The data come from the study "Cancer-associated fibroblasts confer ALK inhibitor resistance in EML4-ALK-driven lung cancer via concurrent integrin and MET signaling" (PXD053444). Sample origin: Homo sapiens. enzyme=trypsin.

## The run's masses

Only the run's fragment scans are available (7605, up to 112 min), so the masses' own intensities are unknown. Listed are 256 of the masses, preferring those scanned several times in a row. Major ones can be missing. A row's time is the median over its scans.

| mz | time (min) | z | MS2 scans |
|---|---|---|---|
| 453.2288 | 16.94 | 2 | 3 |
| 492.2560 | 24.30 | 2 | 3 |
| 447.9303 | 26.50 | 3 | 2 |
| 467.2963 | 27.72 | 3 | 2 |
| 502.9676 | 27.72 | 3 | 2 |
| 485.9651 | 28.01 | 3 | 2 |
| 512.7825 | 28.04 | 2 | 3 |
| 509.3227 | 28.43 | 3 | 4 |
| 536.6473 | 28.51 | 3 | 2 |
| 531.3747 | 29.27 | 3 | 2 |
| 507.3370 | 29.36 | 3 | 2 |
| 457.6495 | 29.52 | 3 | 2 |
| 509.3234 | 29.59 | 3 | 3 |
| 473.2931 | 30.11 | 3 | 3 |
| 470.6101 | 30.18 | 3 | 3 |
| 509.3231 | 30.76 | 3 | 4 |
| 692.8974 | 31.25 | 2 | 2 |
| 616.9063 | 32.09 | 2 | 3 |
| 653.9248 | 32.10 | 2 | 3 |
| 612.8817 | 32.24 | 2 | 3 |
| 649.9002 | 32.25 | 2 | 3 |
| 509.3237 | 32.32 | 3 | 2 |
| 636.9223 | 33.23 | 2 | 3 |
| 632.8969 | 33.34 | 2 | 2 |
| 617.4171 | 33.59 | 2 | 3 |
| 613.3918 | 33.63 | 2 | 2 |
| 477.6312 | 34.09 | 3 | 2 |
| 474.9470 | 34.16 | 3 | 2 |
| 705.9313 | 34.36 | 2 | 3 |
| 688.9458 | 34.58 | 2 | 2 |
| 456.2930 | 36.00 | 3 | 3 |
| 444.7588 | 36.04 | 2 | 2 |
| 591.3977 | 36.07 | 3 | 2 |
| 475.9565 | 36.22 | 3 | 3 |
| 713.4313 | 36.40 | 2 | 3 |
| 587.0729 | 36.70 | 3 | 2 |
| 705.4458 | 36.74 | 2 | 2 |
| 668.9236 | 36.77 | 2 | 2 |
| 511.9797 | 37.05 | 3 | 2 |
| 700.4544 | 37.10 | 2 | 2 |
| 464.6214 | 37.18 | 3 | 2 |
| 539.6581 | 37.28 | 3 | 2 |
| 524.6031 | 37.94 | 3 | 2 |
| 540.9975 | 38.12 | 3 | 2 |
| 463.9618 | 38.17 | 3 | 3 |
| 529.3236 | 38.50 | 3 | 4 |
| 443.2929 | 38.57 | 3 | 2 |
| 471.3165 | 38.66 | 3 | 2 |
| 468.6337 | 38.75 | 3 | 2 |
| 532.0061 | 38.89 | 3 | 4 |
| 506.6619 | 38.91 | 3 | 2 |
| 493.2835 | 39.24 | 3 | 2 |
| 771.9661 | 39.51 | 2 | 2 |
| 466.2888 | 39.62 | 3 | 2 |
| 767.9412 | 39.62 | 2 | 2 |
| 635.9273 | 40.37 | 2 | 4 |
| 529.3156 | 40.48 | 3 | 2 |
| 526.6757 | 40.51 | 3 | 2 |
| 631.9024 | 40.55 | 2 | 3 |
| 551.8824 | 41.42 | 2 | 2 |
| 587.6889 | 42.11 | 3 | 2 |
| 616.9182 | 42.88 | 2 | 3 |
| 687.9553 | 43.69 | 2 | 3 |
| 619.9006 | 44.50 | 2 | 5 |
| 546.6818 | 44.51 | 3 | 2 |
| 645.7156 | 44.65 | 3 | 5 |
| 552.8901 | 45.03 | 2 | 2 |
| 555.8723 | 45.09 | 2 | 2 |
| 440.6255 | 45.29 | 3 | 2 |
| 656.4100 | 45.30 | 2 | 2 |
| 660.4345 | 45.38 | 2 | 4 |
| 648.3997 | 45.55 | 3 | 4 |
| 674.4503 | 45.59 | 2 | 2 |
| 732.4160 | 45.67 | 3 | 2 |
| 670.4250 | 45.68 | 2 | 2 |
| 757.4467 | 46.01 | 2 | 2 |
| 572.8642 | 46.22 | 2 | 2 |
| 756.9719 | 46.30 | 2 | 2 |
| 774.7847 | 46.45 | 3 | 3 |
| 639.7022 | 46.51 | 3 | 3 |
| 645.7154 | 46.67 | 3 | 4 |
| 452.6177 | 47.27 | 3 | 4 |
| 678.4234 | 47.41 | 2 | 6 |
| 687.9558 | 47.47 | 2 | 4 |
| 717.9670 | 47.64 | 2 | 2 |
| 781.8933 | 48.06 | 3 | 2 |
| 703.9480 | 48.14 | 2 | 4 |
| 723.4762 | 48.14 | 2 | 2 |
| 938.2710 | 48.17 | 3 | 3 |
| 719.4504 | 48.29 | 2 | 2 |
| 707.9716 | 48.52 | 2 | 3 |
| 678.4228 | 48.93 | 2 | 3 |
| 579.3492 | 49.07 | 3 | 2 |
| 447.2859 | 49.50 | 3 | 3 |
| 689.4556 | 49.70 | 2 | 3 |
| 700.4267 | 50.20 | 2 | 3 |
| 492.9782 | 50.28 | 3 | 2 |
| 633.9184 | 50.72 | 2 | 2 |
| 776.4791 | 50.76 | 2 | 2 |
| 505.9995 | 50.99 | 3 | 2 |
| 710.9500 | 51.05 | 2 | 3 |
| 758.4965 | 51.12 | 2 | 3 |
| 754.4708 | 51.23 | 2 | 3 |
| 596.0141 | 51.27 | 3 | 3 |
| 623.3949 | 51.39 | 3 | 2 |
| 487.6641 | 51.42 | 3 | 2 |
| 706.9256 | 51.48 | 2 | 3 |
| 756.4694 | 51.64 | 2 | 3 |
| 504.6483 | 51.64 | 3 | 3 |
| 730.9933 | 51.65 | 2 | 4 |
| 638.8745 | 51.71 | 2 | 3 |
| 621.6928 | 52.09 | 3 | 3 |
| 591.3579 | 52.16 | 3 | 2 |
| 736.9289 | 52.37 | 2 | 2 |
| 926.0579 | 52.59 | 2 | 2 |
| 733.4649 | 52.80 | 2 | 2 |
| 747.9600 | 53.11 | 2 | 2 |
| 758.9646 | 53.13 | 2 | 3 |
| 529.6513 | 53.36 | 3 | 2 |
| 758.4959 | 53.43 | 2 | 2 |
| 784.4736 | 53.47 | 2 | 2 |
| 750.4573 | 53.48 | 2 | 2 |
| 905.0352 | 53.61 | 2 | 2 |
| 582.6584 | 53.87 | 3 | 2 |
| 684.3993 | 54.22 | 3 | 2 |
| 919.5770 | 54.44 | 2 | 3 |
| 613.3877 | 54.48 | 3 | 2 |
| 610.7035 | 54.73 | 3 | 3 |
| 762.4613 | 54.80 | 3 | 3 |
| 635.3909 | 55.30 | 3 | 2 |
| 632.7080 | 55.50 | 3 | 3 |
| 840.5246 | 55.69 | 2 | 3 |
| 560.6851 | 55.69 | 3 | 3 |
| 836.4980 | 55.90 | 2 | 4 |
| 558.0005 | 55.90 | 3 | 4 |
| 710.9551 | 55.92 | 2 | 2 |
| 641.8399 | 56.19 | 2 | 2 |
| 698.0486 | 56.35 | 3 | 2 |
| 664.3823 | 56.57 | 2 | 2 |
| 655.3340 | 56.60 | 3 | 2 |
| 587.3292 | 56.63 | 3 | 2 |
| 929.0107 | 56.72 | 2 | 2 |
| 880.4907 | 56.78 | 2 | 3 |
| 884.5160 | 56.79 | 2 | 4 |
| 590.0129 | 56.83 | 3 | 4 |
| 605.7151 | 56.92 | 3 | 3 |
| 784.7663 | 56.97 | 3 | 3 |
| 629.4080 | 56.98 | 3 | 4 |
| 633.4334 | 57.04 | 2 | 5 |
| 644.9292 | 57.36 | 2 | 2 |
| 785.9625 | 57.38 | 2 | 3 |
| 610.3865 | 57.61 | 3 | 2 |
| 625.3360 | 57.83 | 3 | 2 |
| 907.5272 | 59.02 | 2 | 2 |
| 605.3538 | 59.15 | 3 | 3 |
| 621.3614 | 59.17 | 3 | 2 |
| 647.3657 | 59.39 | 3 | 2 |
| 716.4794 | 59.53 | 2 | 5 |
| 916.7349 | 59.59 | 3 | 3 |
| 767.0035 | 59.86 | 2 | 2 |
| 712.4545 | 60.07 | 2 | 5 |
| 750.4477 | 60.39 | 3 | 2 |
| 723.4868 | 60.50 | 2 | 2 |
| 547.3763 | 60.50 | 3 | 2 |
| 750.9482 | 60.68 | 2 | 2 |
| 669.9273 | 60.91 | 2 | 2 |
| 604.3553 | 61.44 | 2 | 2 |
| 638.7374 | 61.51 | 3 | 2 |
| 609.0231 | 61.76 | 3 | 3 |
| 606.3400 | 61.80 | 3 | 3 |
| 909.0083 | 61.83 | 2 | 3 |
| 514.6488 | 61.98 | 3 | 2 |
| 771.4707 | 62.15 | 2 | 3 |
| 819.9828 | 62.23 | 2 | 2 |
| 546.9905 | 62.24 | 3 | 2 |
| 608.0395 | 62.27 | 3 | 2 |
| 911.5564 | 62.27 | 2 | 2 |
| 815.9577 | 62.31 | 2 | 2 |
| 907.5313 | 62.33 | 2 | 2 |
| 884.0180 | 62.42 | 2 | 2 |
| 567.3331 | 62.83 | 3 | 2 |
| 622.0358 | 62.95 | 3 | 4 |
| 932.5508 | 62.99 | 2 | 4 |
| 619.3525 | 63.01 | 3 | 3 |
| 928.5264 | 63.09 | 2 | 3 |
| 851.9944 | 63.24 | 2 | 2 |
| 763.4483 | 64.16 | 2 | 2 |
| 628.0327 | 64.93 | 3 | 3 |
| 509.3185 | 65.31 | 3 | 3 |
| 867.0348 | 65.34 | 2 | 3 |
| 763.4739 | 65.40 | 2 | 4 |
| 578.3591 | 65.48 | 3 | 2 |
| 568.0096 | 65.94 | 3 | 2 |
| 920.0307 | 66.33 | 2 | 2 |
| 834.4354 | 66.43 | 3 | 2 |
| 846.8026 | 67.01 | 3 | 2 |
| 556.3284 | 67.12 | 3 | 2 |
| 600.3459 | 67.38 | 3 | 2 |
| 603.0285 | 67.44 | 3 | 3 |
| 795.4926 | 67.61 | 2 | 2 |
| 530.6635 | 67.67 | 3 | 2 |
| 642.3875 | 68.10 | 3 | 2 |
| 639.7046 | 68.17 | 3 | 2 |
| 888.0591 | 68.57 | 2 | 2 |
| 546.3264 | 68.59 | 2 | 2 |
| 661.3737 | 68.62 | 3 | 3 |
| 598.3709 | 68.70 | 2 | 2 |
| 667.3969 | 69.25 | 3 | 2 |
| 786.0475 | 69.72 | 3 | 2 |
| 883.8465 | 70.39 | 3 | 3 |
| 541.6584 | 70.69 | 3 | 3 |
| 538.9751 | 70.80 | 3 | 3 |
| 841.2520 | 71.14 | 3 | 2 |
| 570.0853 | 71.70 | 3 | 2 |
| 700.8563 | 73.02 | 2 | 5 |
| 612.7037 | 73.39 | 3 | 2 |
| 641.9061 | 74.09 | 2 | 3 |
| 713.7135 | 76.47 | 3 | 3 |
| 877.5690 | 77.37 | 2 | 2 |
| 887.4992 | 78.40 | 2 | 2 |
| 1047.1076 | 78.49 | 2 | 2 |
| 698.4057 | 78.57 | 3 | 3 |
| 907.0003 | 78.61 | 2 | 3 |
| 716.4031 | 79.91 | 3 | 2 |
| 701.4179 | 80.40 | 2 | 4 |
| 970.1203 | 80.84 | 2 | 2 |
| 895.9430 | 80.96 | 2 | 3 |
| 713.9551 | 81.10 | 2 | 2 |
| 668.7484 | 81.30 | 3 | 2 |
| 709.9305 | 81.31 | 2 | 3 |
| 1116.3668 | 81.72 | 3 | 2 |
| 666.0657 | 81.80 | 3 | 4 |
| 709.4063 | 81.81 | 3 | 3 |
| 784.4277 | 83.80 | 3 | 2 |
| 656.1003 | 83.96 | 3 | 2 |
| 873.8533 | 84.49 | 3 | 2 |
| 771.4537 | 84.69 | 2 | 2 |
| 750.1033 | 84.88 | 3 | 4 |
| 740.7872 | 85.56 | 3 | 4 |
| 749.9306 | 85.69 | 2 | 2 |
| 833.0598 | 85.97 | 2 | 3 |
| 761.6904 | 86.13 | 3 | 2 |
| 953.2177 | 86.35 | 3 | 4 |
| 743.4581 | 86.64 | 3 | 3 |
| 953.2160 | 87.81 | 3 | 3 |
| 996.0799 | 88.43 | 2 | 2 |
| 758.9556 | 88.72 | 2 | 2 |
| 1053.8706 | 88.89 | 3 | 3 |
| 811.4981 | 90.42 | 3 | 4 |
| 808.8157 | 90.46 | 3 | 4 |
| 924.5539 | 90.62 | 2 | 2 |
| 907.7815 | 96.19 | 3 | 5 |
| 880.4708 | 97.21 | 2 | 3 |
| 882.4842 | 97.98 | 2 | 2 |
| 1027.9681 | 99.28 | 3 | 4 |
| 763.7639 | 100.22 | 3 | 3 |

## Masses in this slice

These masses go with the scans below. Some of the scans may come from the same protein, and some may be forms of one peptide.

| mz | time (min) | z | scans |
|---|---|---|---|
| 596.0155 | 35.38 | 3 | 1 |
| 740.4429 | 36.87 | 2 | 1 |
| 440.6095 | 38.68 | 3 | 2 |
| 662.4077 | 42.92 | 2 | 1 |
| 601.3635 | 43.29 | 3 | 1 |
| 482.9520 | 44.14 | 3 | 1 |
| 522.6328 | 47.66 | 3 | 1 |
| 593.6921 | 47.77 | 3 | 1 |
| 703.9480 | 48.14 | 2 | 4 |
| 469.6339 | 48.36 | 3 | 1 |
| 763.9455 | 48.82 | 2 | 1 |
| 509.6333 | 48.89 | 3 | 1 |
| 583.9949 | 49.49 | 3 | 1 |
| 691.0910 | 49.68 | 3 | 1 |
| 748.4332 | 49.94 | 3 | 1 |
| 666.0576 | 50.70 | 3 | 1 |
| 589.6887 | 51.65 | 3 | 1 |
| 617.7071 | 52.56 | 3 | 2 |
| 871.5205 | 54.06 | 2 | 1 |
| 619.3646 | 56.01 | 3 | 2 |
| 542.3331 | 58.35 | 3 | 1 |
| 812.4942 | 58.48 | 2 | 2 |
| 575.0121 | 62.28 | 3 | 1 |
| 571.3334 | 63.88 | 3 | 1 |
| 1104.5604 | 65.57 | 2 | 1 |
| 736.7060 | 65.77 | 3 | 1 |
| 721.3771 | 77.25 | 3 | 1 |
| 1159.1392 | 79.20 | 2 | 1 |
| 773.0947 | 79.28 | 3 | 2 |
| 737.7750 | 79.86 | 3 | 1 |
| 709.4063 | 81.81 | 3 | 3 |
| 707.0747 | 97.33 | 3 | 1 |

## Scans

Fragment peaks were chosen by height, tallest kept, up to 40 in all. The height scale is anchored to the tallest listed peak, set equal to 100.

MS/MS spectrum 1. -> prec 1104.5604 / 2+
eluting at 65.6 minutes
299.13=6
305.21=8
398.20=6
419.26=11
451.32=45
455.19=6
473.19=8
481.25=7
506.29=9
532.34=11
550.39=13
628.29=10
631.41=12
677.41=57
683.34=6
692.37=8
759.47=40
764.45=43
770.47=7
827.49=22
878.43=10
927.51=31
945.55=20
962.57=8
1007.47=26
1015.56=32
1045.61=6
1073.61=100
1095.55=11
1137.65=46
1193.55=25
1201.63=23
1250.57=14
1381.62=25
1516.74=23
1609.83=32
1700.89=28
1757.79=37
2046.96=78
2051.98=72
Plausible peptides:
1. (tmtpro)-NSWGEEWGMGGYVK(tmtpro) (high)
Source protein: Procathepsin L (CTSL, P07711)
Peak identities: cleaved tag 305.21; b(1) 419.26; y(1) 451.32; b(2) 506.29; y(2) 550.39; b(3) 692.37; y(4) 770.47; y(5) 827.49; b(5) 878.43; b(6) 1007.47; y(7) 1015.56; p-H2O++ 1095.55; b(7) 1193.55; y(8) 1201.63; b(8) 1250.57; b(9) 1381.62; y(11) 1516.74; b(13) 1757.79

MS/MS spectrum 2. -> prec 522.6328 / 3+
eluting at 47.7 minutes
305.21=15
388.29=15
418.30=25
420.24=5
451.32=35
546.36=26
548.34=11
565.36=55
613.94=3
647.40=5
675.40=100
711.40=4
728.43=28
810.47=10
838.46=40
Plausible peptides:
1. (tmtpro)-IQEYYNK(tmtpro) (high)
Source protein: FYVE and coiled-coil domain-containing protein 1 (FYCO1, Q9BQS8)
Peak identities: cleaved tag 305.21; b(1) 418.30; y(1) 451.32; b(2) 546.36; y(2)-NH3 548.34; y(2) 565.36; a(3) 647.40; b(3) 675.40; y(3)-NH3 711.40; y(3) 728.43; a(4) 810.47; b(4) 838.46

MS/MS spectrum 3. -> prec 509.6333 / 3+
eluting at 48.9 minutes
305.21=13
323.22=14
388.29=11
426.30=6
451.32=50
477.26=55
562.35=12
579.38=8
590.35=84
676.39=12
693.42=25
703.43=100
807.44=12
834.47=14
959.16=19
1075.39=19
Plausible peptides:
1. (tmtpro)-GDILMNQK(tmtpro) (high)
Source protein: Protein O-mannosyl-transferase TMTC3 (TMTC3, Q6ZXV5)
Peak identities: cleaved tag 305.21; y(1) 451.32; b(2) 477.26; a(3) 562.35; y(2) 579.38; b(3) 590.35; y(3)-NH3 676.39; y(3) 693.42; b(4) 703.43; y(4)-NH3 807.44; b(5) 834.47

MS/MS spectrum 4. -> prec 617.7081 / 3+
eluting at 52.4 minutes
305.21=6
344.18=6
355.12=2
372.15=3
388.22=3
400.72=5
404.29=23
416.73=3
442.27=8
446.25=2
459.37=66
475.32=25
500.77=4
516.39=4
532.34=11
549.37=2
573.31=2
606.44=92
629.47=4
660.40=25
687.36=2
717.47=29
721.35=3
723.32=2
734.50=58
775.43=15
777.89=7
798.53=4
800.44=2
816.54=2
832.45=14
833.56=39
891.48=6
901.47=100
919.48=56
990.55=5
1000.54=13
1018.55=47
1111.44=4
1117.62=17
Plausible peptides: no confident match

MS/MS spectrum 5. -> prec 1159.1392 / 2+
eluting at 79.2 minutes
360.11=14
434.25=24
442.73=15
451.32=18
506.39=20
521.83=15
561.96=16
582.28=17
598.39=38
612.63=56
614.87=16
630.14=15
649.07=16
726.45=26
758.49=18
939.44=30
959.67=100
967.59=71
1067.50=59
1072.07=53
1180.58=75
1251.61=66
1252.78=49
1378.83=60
Plausible peptides:
1. (tmtpro)-EFNEDGALAVLQQFK(tmtpro) (high)
Source protein: Heterogeneous nuclear ribonucleoprotein Q (SYNCRIP, O60506)
Peak identities: y(1) 451.32; y(2) 598.39; y(3) 726.45; b(5) 939.44; y(5) 967.59; b(7) 1067.50; b(8) 1180.58; b(9) 1251.61; y(10) 1378.83

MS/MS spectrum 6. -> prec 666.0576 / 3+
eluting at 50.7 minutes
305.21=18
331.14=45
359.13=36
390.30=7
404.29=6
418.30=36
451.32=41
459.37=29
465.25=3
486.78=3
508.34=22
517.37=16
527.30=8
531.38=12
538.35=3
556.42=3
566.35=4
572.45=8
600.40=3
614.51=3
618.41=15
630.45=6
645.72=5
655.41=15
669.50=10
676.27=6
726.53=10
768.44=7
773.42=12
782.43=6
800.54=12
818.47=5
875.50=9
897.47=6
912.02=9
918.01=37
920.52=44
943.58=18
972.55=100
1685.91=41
Plausible peptides:
1. (tmtpro)-ILSPLDRETTDK(tmtpro) (high)
Source protein: Protocadherin Fat 1 (FAT1, Q14517)
Peak identities: cleaved tag 305.21; a(1) 390.30; b(1) 418.30; y(1) 451.32; y(6)++ 527.30; b(2) 531.38; y(2) 566.35; b(3)-H2O 600.40; b(3) 618.41; y(4) 768.44; b(11)++ 773.42; b(6) 943.58

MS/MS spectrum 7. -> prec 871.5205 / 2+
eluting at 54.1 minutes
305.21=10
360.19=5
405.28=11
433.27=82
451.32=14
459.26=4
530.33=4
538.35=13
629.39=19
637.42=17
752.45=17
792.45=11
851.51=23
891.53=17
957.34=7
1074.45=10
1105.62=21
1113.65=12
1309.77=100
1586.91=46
Plausible peptides:
1. (tmtpro)-QPVYVVDVSK(tmtpro) (high)
Source protein: NADH dehydrogenase [ubiquinone] 1 alpha subcomplex subunit 9, mitochondrial (NDUFA9, Q16795)
Peak identities: cleaved tag 305.21; a(1) 405.28; b(1) 433.27; y(1) 451.32; int. PVYV 459.26; b(2) 530.33; y(2) 538.35; b(3) 629.39; y(3) 637.42; y(4) 752.45; b(4) 792.45; y(5) 851.51; b(5) 891.53; b(7) 1105.62; y(7) 1113.65; y(9) 1309.77

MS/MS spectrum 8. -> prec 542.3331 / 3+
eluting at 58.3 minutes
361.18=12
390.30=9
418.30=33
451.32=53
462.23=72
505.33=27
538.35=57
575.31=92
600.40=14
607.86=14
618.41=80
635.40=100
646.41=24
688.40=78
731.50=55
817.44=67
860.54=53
Plausible peptides:
1. (tmtpro)-ISILEEPSK(tmtpro) at M+1 (high)
Source protein: SPATS2-like protein (SPATS2L, Q9NUQ6)
Peak identities: a(1) 390.30; b(1) 418.30; y(1) 451.32; b(2) 505.33; y(2) 538.35; b(3)-H2O 600.40; b(3) 618.41; y(3) 635.40; b(4) 731.50; b(5) 860.54

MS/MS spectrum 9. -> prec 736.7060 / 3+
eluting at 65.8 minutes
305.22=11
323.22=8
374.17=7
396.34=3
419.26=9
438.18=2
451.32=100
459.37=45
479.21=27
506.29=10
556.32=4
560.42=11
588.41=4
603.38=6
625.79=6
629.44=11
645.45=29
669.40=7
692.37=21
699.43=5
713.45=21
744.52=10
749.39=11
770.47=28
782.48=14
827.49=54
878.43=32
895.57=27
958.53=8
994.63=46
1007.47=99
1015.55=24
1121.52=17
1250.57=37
The same neutral mass as scan 1, in a different charge state and at about the same time. Shared peaks include scan 1's b(3), b(5), b(6), b(8), y(1), y(4), y(5) and y(7).
Plausible peptides:
1. (tmtpro)-NSWGEEWGMGGYVK(tmtpro) (high)
Source protein: Procathepsin L (CTSL, P07711)
Peak identities: b(1) 419.26; y(1) 451.32; b(2) 506.29; b(3) 692.37; y(3) 713.45; b(4) 749.39; y(4) 770.47; y(5) 827.49; b(5) 878.43; y(6) 958.53; b(6) 1007.47; y(7) 1015.55; b(8) 1250.57

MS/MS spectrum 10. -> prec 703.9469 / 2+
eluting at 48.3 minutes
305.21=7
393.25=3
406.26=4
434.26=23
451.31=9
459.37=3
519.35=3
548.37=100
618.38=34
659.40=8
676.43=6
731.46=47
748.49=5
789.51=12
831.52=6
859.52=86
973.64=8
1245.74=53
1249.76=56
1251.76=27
Plausible peptides:
1. (tmtpro)-ELALQPK(tmtpro) (high)
Source protein: Glycine--tRNA ligase (GARS1, P41250)
Peak identities: cleaved tag 305.21; a(1) 406.26; b(1) 434.26; y(1) 451.31; a(2) 519.35; y(2) 548.37; b(3) 618.38; y(3)-NH3 659.40; y(3) 676.43; b(4) 731.46; y(4) 789.51; a(5) 831.52; b(5) 859.52; y(6) 973.64

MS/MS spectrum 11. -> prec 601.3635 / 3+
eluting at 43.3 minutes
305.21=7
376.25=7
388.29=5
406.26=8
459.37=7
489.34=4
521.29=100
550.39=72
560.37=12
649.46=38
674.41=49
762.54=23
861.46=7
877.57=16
Plausible peptides:
1. (tmtpro)-ALANHNDLVVK(tmtpro) (high)
Source protein: Armadillo repeat-containing X-linked protein 1 (ARMCX1, Q9P291)
Peak identities: cleaved tag 305.21; b(1) 376.25; b(2) 489.34; y(2) 550.39; b(3) 560.37; y(3) 649.46; b(4) 674.41; y(4) 762.54; y(5) 877.57

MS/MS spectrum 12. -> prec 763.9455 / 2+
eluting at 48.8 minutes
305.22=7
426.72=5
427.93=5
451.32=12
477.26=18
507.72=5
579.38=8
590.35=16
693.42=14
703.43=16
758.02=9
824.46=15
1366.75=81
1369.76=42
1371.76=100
Same neutral mass as scan 3, at another charge and at about the same time. The peaks in common include scan 3's b(2), b(3), b(4), y(1), y(2) and y(3).
Plausible peptides:
1. (tmtpro)-GDILMNQK(tmtpro) (high)
Source protein: Protein O-mannosyl-transferase TMTC3 (TMTC3, Q6ZXV5)
Peak identities: cleaved tag 305.22; y(1) 451.32; b(2) 477.26; y(2) 579.38; b(3) 590.35; y(3) 693.42; b(4) 703.43; y(4) 824.46

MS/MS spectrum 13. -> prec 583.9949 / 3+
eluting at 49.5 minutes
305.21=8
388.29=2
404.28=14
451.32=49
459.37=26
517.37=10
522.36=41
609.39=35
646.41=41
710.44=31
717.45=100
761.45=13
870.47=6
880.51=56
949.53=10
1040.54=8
Plausible peptides:
1. (tmtpro)-VIEAYC(cam)TSAK(tmtpro) (high)
Source protein: Isoform 1 of Rho guanine nucleotide exchange factor 7 (ARHGEF7, Q14155-1) (or a close relative)
Peak identities: cleaved tag 305.21; b(1) 404.28; y(1) 451.32; b(2) 517.37; y(2) 522.36; y(3) 609.39; b(3) 646.41; y(4) 710.44; b(4) 717.45; y(5) 870.47; b(5) 880.51; b(6) 1040.54

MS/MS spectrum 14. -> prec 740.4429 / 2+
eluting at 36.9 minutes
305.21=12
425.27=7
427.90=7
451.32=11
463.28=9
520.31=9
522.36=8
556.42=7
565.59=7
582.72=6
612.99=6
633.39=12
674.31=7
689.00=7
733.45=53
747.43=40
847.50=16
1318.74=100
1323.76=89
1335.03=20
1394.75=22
Plausible peptides:
1. (tmtpro)-GTGLNPNAK(tmtpro) (high)
Source protein: La-related protein 4 (LARP4, Q71RC2)
Peak identities: cleaved tag 305.21; y(1) 451.32; b(2) 463.28; b(3) 520.31; y(2) 522.36; b(4) 633.39; y(4) 733.45; b(5) 747.43; y(5) 847.50

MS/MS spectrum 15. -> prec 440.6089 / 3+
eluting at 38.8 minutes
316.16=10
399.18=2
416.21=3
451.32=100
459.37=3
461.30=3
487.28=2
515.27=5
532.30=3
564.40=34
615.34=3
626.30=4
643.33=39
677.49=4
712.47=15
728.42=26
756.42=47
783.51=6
Plausible peptides: not identified

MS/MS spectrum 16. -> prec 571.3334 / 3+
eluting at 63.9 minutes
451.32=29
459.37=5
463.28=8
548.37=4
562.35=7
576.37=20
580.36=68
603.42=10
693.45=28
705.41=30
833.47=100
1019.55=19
Plausible peptides:
1. (tmtpro)-GTLEQWIEK(tmtpro) (high)
Source protein: Interferon-induced, double-stranded RNA-activated protein kinase (EIF2AK2, P19525)
Peak identities: y(1) 451.32; b(2) 463.28; a(3) 548.37; y(2)-H2O 562.35; b(3) 576.37; y(2) 580.36; y(3) 693.45; b(4) 705.41; b(5) 833.47; b(6) 1019.55

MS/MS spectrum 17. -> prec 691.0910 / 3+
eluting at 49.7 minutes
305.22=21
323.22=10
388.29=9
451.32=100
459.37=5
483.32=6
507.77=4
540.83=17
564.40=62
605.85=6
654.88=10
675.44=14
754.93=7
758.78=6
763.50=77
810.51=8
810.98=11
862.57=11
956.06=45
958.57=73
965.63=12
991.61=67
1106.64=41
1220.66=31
Plausible peptides:
1. (tmtpro)-LK(tmtpro)DDEVAQLK(tmtpro) (high)
Source protein: L-lactate dehydrogenase B chain (LDHB, P07195)
Peak identities: cleaved tag 305.22; y(1) 451.32; b(3)++ 483.32; b(4)++ 540.83; y(2) 564.40; b(6)++ 654.88; y(3)-NH3 675.44; y(4) 763.50; b(9)++ 810.98; y(5) 862.57; b(3) 965.63; y(6) 991.61; y(7) 1106.64

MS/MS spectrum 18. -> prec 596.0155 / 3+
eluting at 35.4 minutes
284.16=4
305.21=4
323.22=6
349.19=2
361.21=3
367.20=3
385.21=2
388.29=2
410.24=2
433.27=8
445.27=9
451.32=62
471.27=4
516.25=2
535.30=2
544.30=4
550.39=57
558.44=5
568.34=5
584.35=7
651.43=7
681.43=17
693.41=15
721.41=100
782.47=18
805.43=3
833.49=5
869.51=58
Plausible peptides:
1. NLSRIHPVSTMVK(tmtpro) (high)
Source protein: L-lactate dehydrogenase B chain (LDHB, P07195)
Peak identities: int. PVS 284.16; cleaved tag 305.21; b(6)++ 361.21; int. PVST 385.21; b(4) 471.27; int. PVSTM 516.25; b(10)-H2O++ 544.30; y(2) 550.39; b(5) 584.35; y(3) 681.43; a(6) 693.41; b(6) 721.41; y(4) 782.47; y(5) 869.51

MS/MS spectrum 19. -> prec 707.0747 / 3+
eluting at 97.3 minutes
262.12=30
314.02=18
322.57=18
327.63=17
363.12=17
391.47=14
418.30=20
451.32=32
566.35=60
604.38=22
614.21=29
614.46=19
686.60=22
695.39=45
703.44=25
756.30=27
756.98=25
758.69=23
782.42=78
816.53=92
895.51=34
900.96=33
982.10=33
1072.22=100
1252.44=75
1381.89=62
Plausible peptides:
1. (tmtpro)-IWVIFNFLSEDK(tmtpro) (high)
Source protein: Switch-associated protein 70 (SWAP70, Q9UH65)
Peak identities: int. FN 262.12; b(1) 418.30; y(1) 451.32; y(2) 566.35; b(2) 604.38; y(3) 695.39; b(3) 703.44; y(4) 782.42; b(4) 816.53; y(5) 895.51

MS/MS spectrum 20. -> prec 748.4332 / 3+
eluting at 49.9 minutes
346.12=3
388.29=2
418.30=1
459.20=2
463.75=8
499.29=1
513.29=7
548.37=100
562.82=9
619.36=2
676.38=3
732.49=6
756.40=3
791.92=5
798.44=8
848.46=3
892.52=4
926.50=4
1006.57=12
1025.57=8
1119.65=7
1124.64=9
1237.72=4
Plausible peptides:
1. (tmtpro)-IQDHQVVINC(cam)AIPK(tmtpro) (high)
Source protein: Protein enabled homolog (ENAH, Q8N8S7)
Peak identities: int. NC(cam)A 346.12; b(1) 418.30; int. INC(cam)A 459.20; b(5)++ 463.75; b(6)++ 513.29; y(2) 548.37; b(7)++ 562.82; b(8)++ 619.36; b(9)++ 676.38; y(4) 732.49; b(10)++ 756.40; b(11)++ 791.92; b(4) 798.44; b(12)++ 848.46; y(5) 892.52; b(5) 926.50; y(6) 1006.57; b(6) 1025.57; y(7) 1119.65; b(7) 1124.64; b(8) 1237.72

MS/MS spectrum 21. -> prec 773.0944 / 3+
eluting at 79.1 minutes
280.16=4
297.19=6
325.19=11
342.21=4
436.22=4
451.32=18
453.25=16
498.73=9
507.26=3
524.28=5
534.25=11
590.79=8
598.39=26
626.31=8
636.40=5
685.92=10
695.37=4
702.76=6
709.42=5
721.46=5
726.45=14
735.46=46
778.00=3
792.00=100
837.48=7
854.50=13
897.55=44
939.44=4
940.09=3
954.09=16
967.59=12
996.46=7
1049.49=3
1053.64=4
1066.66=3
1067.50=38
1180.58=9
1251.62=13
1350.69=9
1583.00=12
Same neutral mass as scan 5, in a different charge state and at about the same time. Shared peaks include that scan's b(5), b(7), b(8), b(9), y(1), y(2), y(3) and y(5).
Plausible peptides:
1. (tmtpro)-EFNEDGALAVLQQFK(tmtpro) (high)
Source protein: Heterogeneous nuclear ribonucleoprotein Q (SYNCRIP, O60506)
Peak identities: y(1) 451.32; y(2) 598.39; b(3) 695.37; y(3)-NH3 709.42; y(3) 726.45; y(4)-NH3 837.48; y(4) 854.50; b(5) 939.44; y(5) 967.59; b(6) 996.46; b(7)-H2O 1049.49; y(6) 1066.66; b(7) 1067.50; b(8) 1180.58; b(9) 1251.62; b(10) 1350.69

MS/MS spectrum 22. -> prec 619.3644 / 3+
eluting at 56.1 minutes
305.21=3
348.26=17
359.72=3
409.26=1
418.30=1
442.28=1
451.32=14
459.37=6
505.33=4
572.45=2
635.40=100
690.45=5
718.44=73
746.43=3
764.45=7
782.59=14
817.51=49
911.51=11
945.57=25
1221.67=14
Plausible peptides:
1. (tmtpro)-TVNVVQFEPSK(tmtpro) (high)
Source protein: Glycine--tRNA ligase (GARS1, P41250)
Peak identities: cleaved tag 305.21; y(1) 451.32; b(2) 505.33; y(3) 635.40; a(4) 690.45; b(4) 718.44; y(4)-H2O 746.43; y(4) 764.45; b(5) 817.51; y(5) 911.51; b(6) 945.57; b(8) 1221.67

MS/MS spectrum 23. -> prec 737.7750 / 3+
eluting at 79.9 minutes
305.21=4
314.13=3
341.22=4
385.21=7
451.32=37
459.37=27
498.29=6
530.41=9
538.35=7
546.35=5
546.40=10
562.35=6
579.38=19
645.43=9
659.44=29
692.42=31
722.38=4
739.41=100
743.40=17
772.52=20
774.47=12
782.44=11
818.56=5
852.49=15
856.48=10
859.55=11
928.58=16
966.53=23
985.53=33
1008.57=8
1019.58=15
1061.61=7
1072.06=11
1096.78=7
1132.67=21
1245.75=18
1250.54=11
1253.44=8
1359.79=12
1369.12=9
Plausible peptides:
1. (tmtpro)-QLILSC(cam)LLNIC(cam)QK(tmtpro) (fairly high)
Source protein: HEAT repeat-containing protein 1 (HEATR1, Q9H583)
Peak identities: cleaved tag 305.21; int. LLN 341.22; y(1) 451.32; b(2) 546.35; y(2)-NH3 562.35; y(2) 579.38; b(3) 659.44; y(3)-NH3 722.38; y(3) 739.41; b(4) 772.52; y(4) 852.49; b(5) 859.55; y(5) 966.53; b(6) 1019.58; b(7) 1132.67; b(8) 1245.75; b(9) 1359.79

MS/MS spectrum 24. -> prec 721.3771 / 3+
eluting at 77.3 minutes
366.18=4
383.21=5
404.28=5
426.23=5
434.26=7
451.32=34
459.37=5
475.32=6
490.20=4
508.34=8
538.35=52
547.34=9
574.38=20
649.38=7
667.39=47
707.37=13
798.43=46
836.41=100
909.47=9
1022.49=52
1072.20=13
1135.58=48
Plausible peptides:
1. (tmtpro)-ELC(cam)EWLTQMESK(tmtpro) (high)
Source protein: Nesprin-1 (SYNE1, Q8NF91)
Peak identities: b(1) 434.26; y(1) 451.32; int. TQME 490.20; y(2) 538.35; b(2) 547.34; y(3)-H2O 649.38; y(3) 667.39; b(3) 707.37; y(4) 798.43; b(4) 836.41; y(5)-NH3 909.47; b(5) 1022.49; b(6) 1135.58

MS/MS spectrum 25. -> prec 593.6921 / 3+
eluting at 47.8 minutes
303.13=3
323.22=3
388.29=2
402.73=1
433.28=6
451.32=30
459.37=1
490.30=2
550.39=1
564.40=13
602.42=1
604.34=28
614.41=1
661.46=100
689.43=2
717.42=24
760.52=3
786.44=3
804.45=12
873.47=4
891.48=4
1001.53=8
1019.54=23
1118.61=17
Plausible peptides:
1. (tmtpro)-QGNLSSQVPLK(tmtpro) (high)
Source protein: DNA-dependent protein kinase catalytic subunit (PRKDC, P78527)
Peak identities: int. SSQ 303.13; b(1) 433.28; y(1) 451.32; b(2) 490.30; y(2) 564.40; b(3) 604.34; y(3) 661.46; a(4) 689.43; b(4) 717.42; y(4) 760.52; b(5)-H2O 786.44; b(5) 804.45; b(6)-H2O 873.47; b(6) 891.48; b(7)-H2O 1001.53; b(7) 1019.54; b(8) 1118.61

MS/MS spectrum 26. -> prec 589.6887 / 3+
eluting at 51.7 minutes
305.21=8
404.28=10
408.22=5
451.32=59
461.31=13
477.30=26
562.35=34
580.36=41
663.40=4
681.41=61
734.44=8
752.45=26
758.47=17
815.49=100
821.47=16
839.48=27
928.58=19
Plausible peptides:
1. (tmtpro)-TALPAGLSATEK(tmtpro) (high)
Source protein: Coiled-coil domain-containing protein 93 (CCDC93, Q567U6)
Peak identities: cleaved tag 305.21; y(1) 451.32; b(2) 477.30; y(2)-H2O 562.35; y(2) 580.36; y(3)-H2O 663.40; y(3) 681.41; y(4)-H2O 734.44; y(4) 752.45; b(5) 758.47; b(6) 815.49; y(5)-H2O 821.47; y(5) 839.48; b(7) 928.58

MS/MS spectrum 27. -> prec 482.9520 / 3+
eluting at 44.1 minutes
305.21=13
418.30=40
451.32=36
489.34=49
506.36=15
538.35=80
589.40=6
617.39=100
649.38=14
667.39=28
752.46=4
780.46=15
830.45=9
Plausible peptides:
1. (tmtpro)-LAQYESK(tmtpro) (high)
Source protein: Elongation factor 1-beta (EEF1B2, P24534)
Peak identities: cleaved tag 305.21; b(1) 418.30; y(1) 451.32; b(2) 489.34; y(2) 538.35; a(3) 589.40; b(3) 617.39; y(3)-H2O 649.38; y(3) 667.39; a(4) 752.46; b(4) 780.46; y(4) 830.45

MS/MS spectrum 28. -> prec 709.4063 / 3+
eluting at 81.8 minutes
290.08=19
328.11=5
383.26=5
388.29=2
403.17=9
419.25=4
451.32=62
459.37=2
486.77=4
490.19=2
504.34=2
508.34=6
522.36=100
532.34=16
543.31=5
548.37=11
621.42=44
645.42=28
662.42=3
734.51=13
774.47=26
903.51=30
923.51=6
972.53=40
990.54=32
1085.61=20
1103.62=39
Plausible peptides:
1. (tmtpro)-NILEESLC(cam)ELVAK(tmtpro) (high)
Source protein: DNA-dependent protein kinase catalytic subunit (PRKDC, P78527)
Peak identities: int. C(cam)E 290.08; int. LC(cam)E 403.17; b(1) 419.25; y(1) 451.32; int. ESLC(cam) 490.19; a(2) 504.34; y(2) 522.36; b(2) 532.34; y(3) 621.42; b(3) 645.42; y(4) 734.51; b(4) 774.47; b(5) 903.51; b(6)-H2O 972.53; b(6) 990.54; b(7)-H2O 1085.61; b(7) 1103.62

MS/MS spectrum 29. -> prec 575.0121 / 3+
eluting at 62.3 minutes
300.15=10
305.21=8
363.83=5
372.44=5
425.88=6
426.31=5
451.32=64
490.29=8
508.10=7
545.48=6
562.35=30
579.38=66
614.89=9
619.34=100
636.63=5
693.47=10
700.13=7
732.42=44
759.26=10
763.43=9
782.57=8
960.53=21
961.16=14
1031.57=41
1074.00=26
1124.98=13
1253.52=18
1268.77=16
Plausible peptides:
1. (tmtpro)-GQEILDALQK(tmtpro) (high)
Source protein: Nesprin-1 (SYNE1, Q8NF91)
Peak identities: int. LDA 300.15; cleaved tag 305.21; y(1) 451.32; b(2) 490.29; y(2)-NH3 562.35; y(2) 579.38; b(3) 619.34; b(4) 732.42; b(6) 960.53; b(7) 1031.57

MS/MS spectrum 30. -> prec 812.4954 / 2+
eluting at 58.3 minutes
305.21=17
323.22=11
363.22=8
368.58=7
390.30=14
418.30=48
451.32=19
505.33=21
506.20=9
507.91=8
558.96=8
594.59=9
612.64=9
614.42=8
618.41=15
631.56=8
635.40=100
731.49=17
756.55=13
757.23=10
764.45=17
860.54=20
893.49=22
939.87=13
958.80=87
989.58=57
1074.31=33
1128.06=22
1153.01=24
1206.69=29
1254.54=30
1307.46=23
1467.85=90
Plausible peptides:
1. (tmtpro)-ISILEEPSK(tmtpro) (high)
Source protein: SPATS2-like protein (SPATS2L, Q9NUQ6)
Peak identities: cleaved tag 305.21; a(1) 390.30; b(1) 418.30; y(1) 451.32; b(2) 505.33; b(3) 618.41; y(3) 635.40; b(4) 731.49; y(4) 764.45; b(5) 860.54; y(5) 893.49; b(6) 989.58; y(8) 1206.69

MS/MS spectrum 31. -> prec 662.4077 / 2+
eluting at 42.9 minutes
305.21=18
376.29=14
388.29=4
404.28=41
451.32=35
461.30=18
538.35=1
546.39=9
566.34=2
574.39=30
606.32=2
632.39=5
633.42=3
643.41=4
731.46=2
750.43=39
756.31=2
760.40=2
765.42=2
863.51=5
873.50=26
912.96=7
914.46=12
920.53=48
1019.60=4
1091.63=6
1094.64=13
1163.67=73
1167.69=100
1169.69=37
Plausible peptides:
1. (tmtpro)-VGISPDK(tmtpro) (high)
Source protein: Glycine--tRNA ligase (GARS1, P41250)
Peak identities: cleaved tag 305.21; a(1) 376.29; b(1) 404.28; y(1) 451.32; b(2) 461.30; a(3) 546.39; y(2) 566.34; b(3) 574.39; b(4)-H2O 643.41; y(4) 750.43; y(5) 863.51; b(6) 873.50; y(6) 920.53

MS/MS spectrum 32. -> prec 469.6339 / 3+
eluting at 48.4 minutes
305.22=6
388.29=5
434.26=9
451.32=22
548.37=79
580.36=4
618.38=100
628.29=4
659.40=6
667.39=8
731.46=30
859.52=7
The same neutral mass as scan 10, at another charge and at about the same time. Recurring here: scan 10's b(1), b(3), b(4), b(5), y(1) and y(2).
Plausible peptides:
1. (tmtpro)-ELALQPK(tmtpro) (high)
Source protein: Glycine--tRNA ligase (GARS1, P41250)
Peak identities: cleaved tag 305.22; b(1) 434.26; y(1) 451.32; y(2) 548.37; b(3) 618.38; y(3)-NH3 659.40; b(4) 731.46; b(5) 859.52

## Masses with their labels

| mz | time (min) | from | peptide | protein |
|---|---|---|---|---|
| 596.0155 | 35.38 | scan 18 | NLSRIHPVSTMVK(tmtpro) | LDHB |
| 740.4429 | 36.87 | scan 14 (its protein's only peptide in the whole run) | (tmtpro)-GTGLNPNAK(tmtpro) | LARP4 (rests on one peptide) |
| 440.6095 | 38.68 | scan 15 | unassigned | - |
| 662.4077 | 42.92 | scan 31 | (tmtpro)-VGISPDK(tmtpro) | GARS1 |
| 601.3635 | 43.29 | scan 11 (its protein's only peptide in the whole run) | (tmtpro)-ALANHNDLVVK(tmtpro) | ARMCX1 (rests on one peptide) |
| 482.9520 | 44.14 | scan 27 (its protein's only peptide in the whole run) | (tmtpro)-LAQYESK(tmtpro) | EEF1B2 (rests on one peptide) |
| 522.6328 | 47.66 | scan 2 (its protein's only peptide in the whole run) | (tmtpro)-IQEYYNK(tmtpro) | FYCO1 (rests on one peptide) |
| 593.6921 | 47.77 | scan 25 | (tmtpro)-QGNLSSQVPLK(tmtpro) | PRKDC |
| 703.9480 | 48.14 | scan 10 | (tmtpro)-ELALQPK(tmtpro) | GARS1 |
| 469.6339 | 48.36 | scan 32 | (tmtpro)-ELALQPK(tmtpro) | GARS1 |
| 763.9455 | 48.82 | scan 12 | (tmtpro)-GDILMNQK(tmtpro) | TMTC3 |
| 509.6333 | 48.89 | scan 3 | (tmtpro)-GDILMNQK(tmtpro) | TMTC3 |
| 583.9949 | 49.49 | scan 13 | (tmtpro)-VIEAYC(cam)TSAK(tmtpro) | ARHGEF7 (or a close relative) |
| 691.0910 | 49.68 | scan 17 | (tmtpro)-LK(tmtpro)DDEVAQLK(tmtpro) | LDHB |
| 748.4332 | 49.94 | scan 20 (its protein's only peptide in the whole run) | (tmtpro)-IQDHQVVINC(cam)AIPK(tmtpro) | ENAH (rests on one peptide) |
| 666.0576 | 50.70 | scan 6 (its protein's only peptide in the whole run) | (tmtpro)-ILSPLDRETTDK(tmtpro) | FAT1 (rests on one peptide) |
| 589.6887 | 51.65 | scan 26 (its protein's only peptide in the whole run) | (tmtpro)-TALPAGLSATEK(tmtpro) | CCDC93 (rests on one peptide) |
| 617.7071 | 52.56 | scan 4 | unassigned | - |
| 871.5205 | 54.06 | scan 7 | (tmtpro)-QPVYVVDVSK(tmtpro) | NDUFA9 |
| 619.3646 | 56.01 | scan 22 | (tmtpro)-TVNVVQFEPSK(tmtpro) | GARS1 |
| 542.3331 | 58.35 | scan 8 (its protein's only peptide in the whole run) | (tmtpro)-ISILEEPSK(tmtpro) at M+1 | SPATS2L (rests on one peptide) |
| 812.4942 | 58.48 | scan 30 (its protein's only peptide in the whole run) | (tmtpro)-ISILEEPSK(tmtpro) | SPATS2L (rests on one peptide) |
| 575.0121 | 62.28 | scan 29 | (tmtpro)-GQEILDALQK(tmtpro) | SYNE1 |
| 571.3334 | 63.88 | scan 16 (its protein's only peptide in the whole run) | (tmtpro)-GTLEQWIEK(tmtpro) | EIF2AK2 (rests on one peptide) |
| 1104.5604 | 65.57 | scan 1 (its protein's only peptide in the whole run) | (tmtpro)-NSWGEEWGMGGYVK(tmtpro) | CTSL (rests on one peptide) |
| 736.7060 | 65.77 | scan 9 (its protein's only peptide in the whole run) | (tmtpro)-NSWGEEWGMGGYVK(tmtpro) | CTSL (rests on one peptide) |
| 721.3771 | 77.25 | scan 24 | (tmtpro)-ELC(cam)EWLTQMESK(tmtpro) | SYNE1 |
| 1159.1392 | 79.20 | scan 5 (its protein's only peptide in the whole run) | (tmtpro)-EFNEDGALAVLQQFK(tmtpro) | SYNCRIP (rests on one peptide) |
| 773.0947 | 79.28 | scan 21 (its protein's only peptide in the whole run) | (tmtpro)-EFNEDGALAVLQQFK(tmtpro) | SYNCRIP (rests on one peptide) |
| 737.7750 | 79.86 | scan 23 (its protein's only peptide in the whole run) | (tmtpro)-QLILSC(cam)LLNIC(cam)QK(tmtpro) | HEATR1 (rests on one peptide) |
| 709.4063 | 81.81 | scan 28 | (tmtpro)-NILEESLC(cam)ELVAK(tmtpro) | PRKDC |
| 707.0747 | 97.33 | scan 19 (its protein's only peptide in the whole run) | (tmtpro)-IWVIFNFLSEDK(tmtpro) | SWAP70 (rests on one peptide) |

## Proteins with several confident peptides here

- Scans 10, 22, 31 and 32: 3 peptides of Glycine--tRNA ligase (GARS1, P41250). These scans cover residues 109-115, 420-426 and 491-501 of its 739 residues.
- Scans 17 and 18: 2 peptides of L-lactate dehydrogenase B chain (LDHB, P07195). These scans cover residues 267-279 and 309-318 of its 334 residues.
- Scans 24 and 29: 2 peptides of Nesprin-1 (SYNE1, Q8NF91). These scans cover residues 3002-3011 and 7791-7802 of its 8797 residues.
- Scans 25 and 28: 2 peptides of DNA-dependent protein kinase catalytic subunit (PRKDC, P78527). These scans cover residues 2335-2347 and 3148-3158 of its 4128 residues.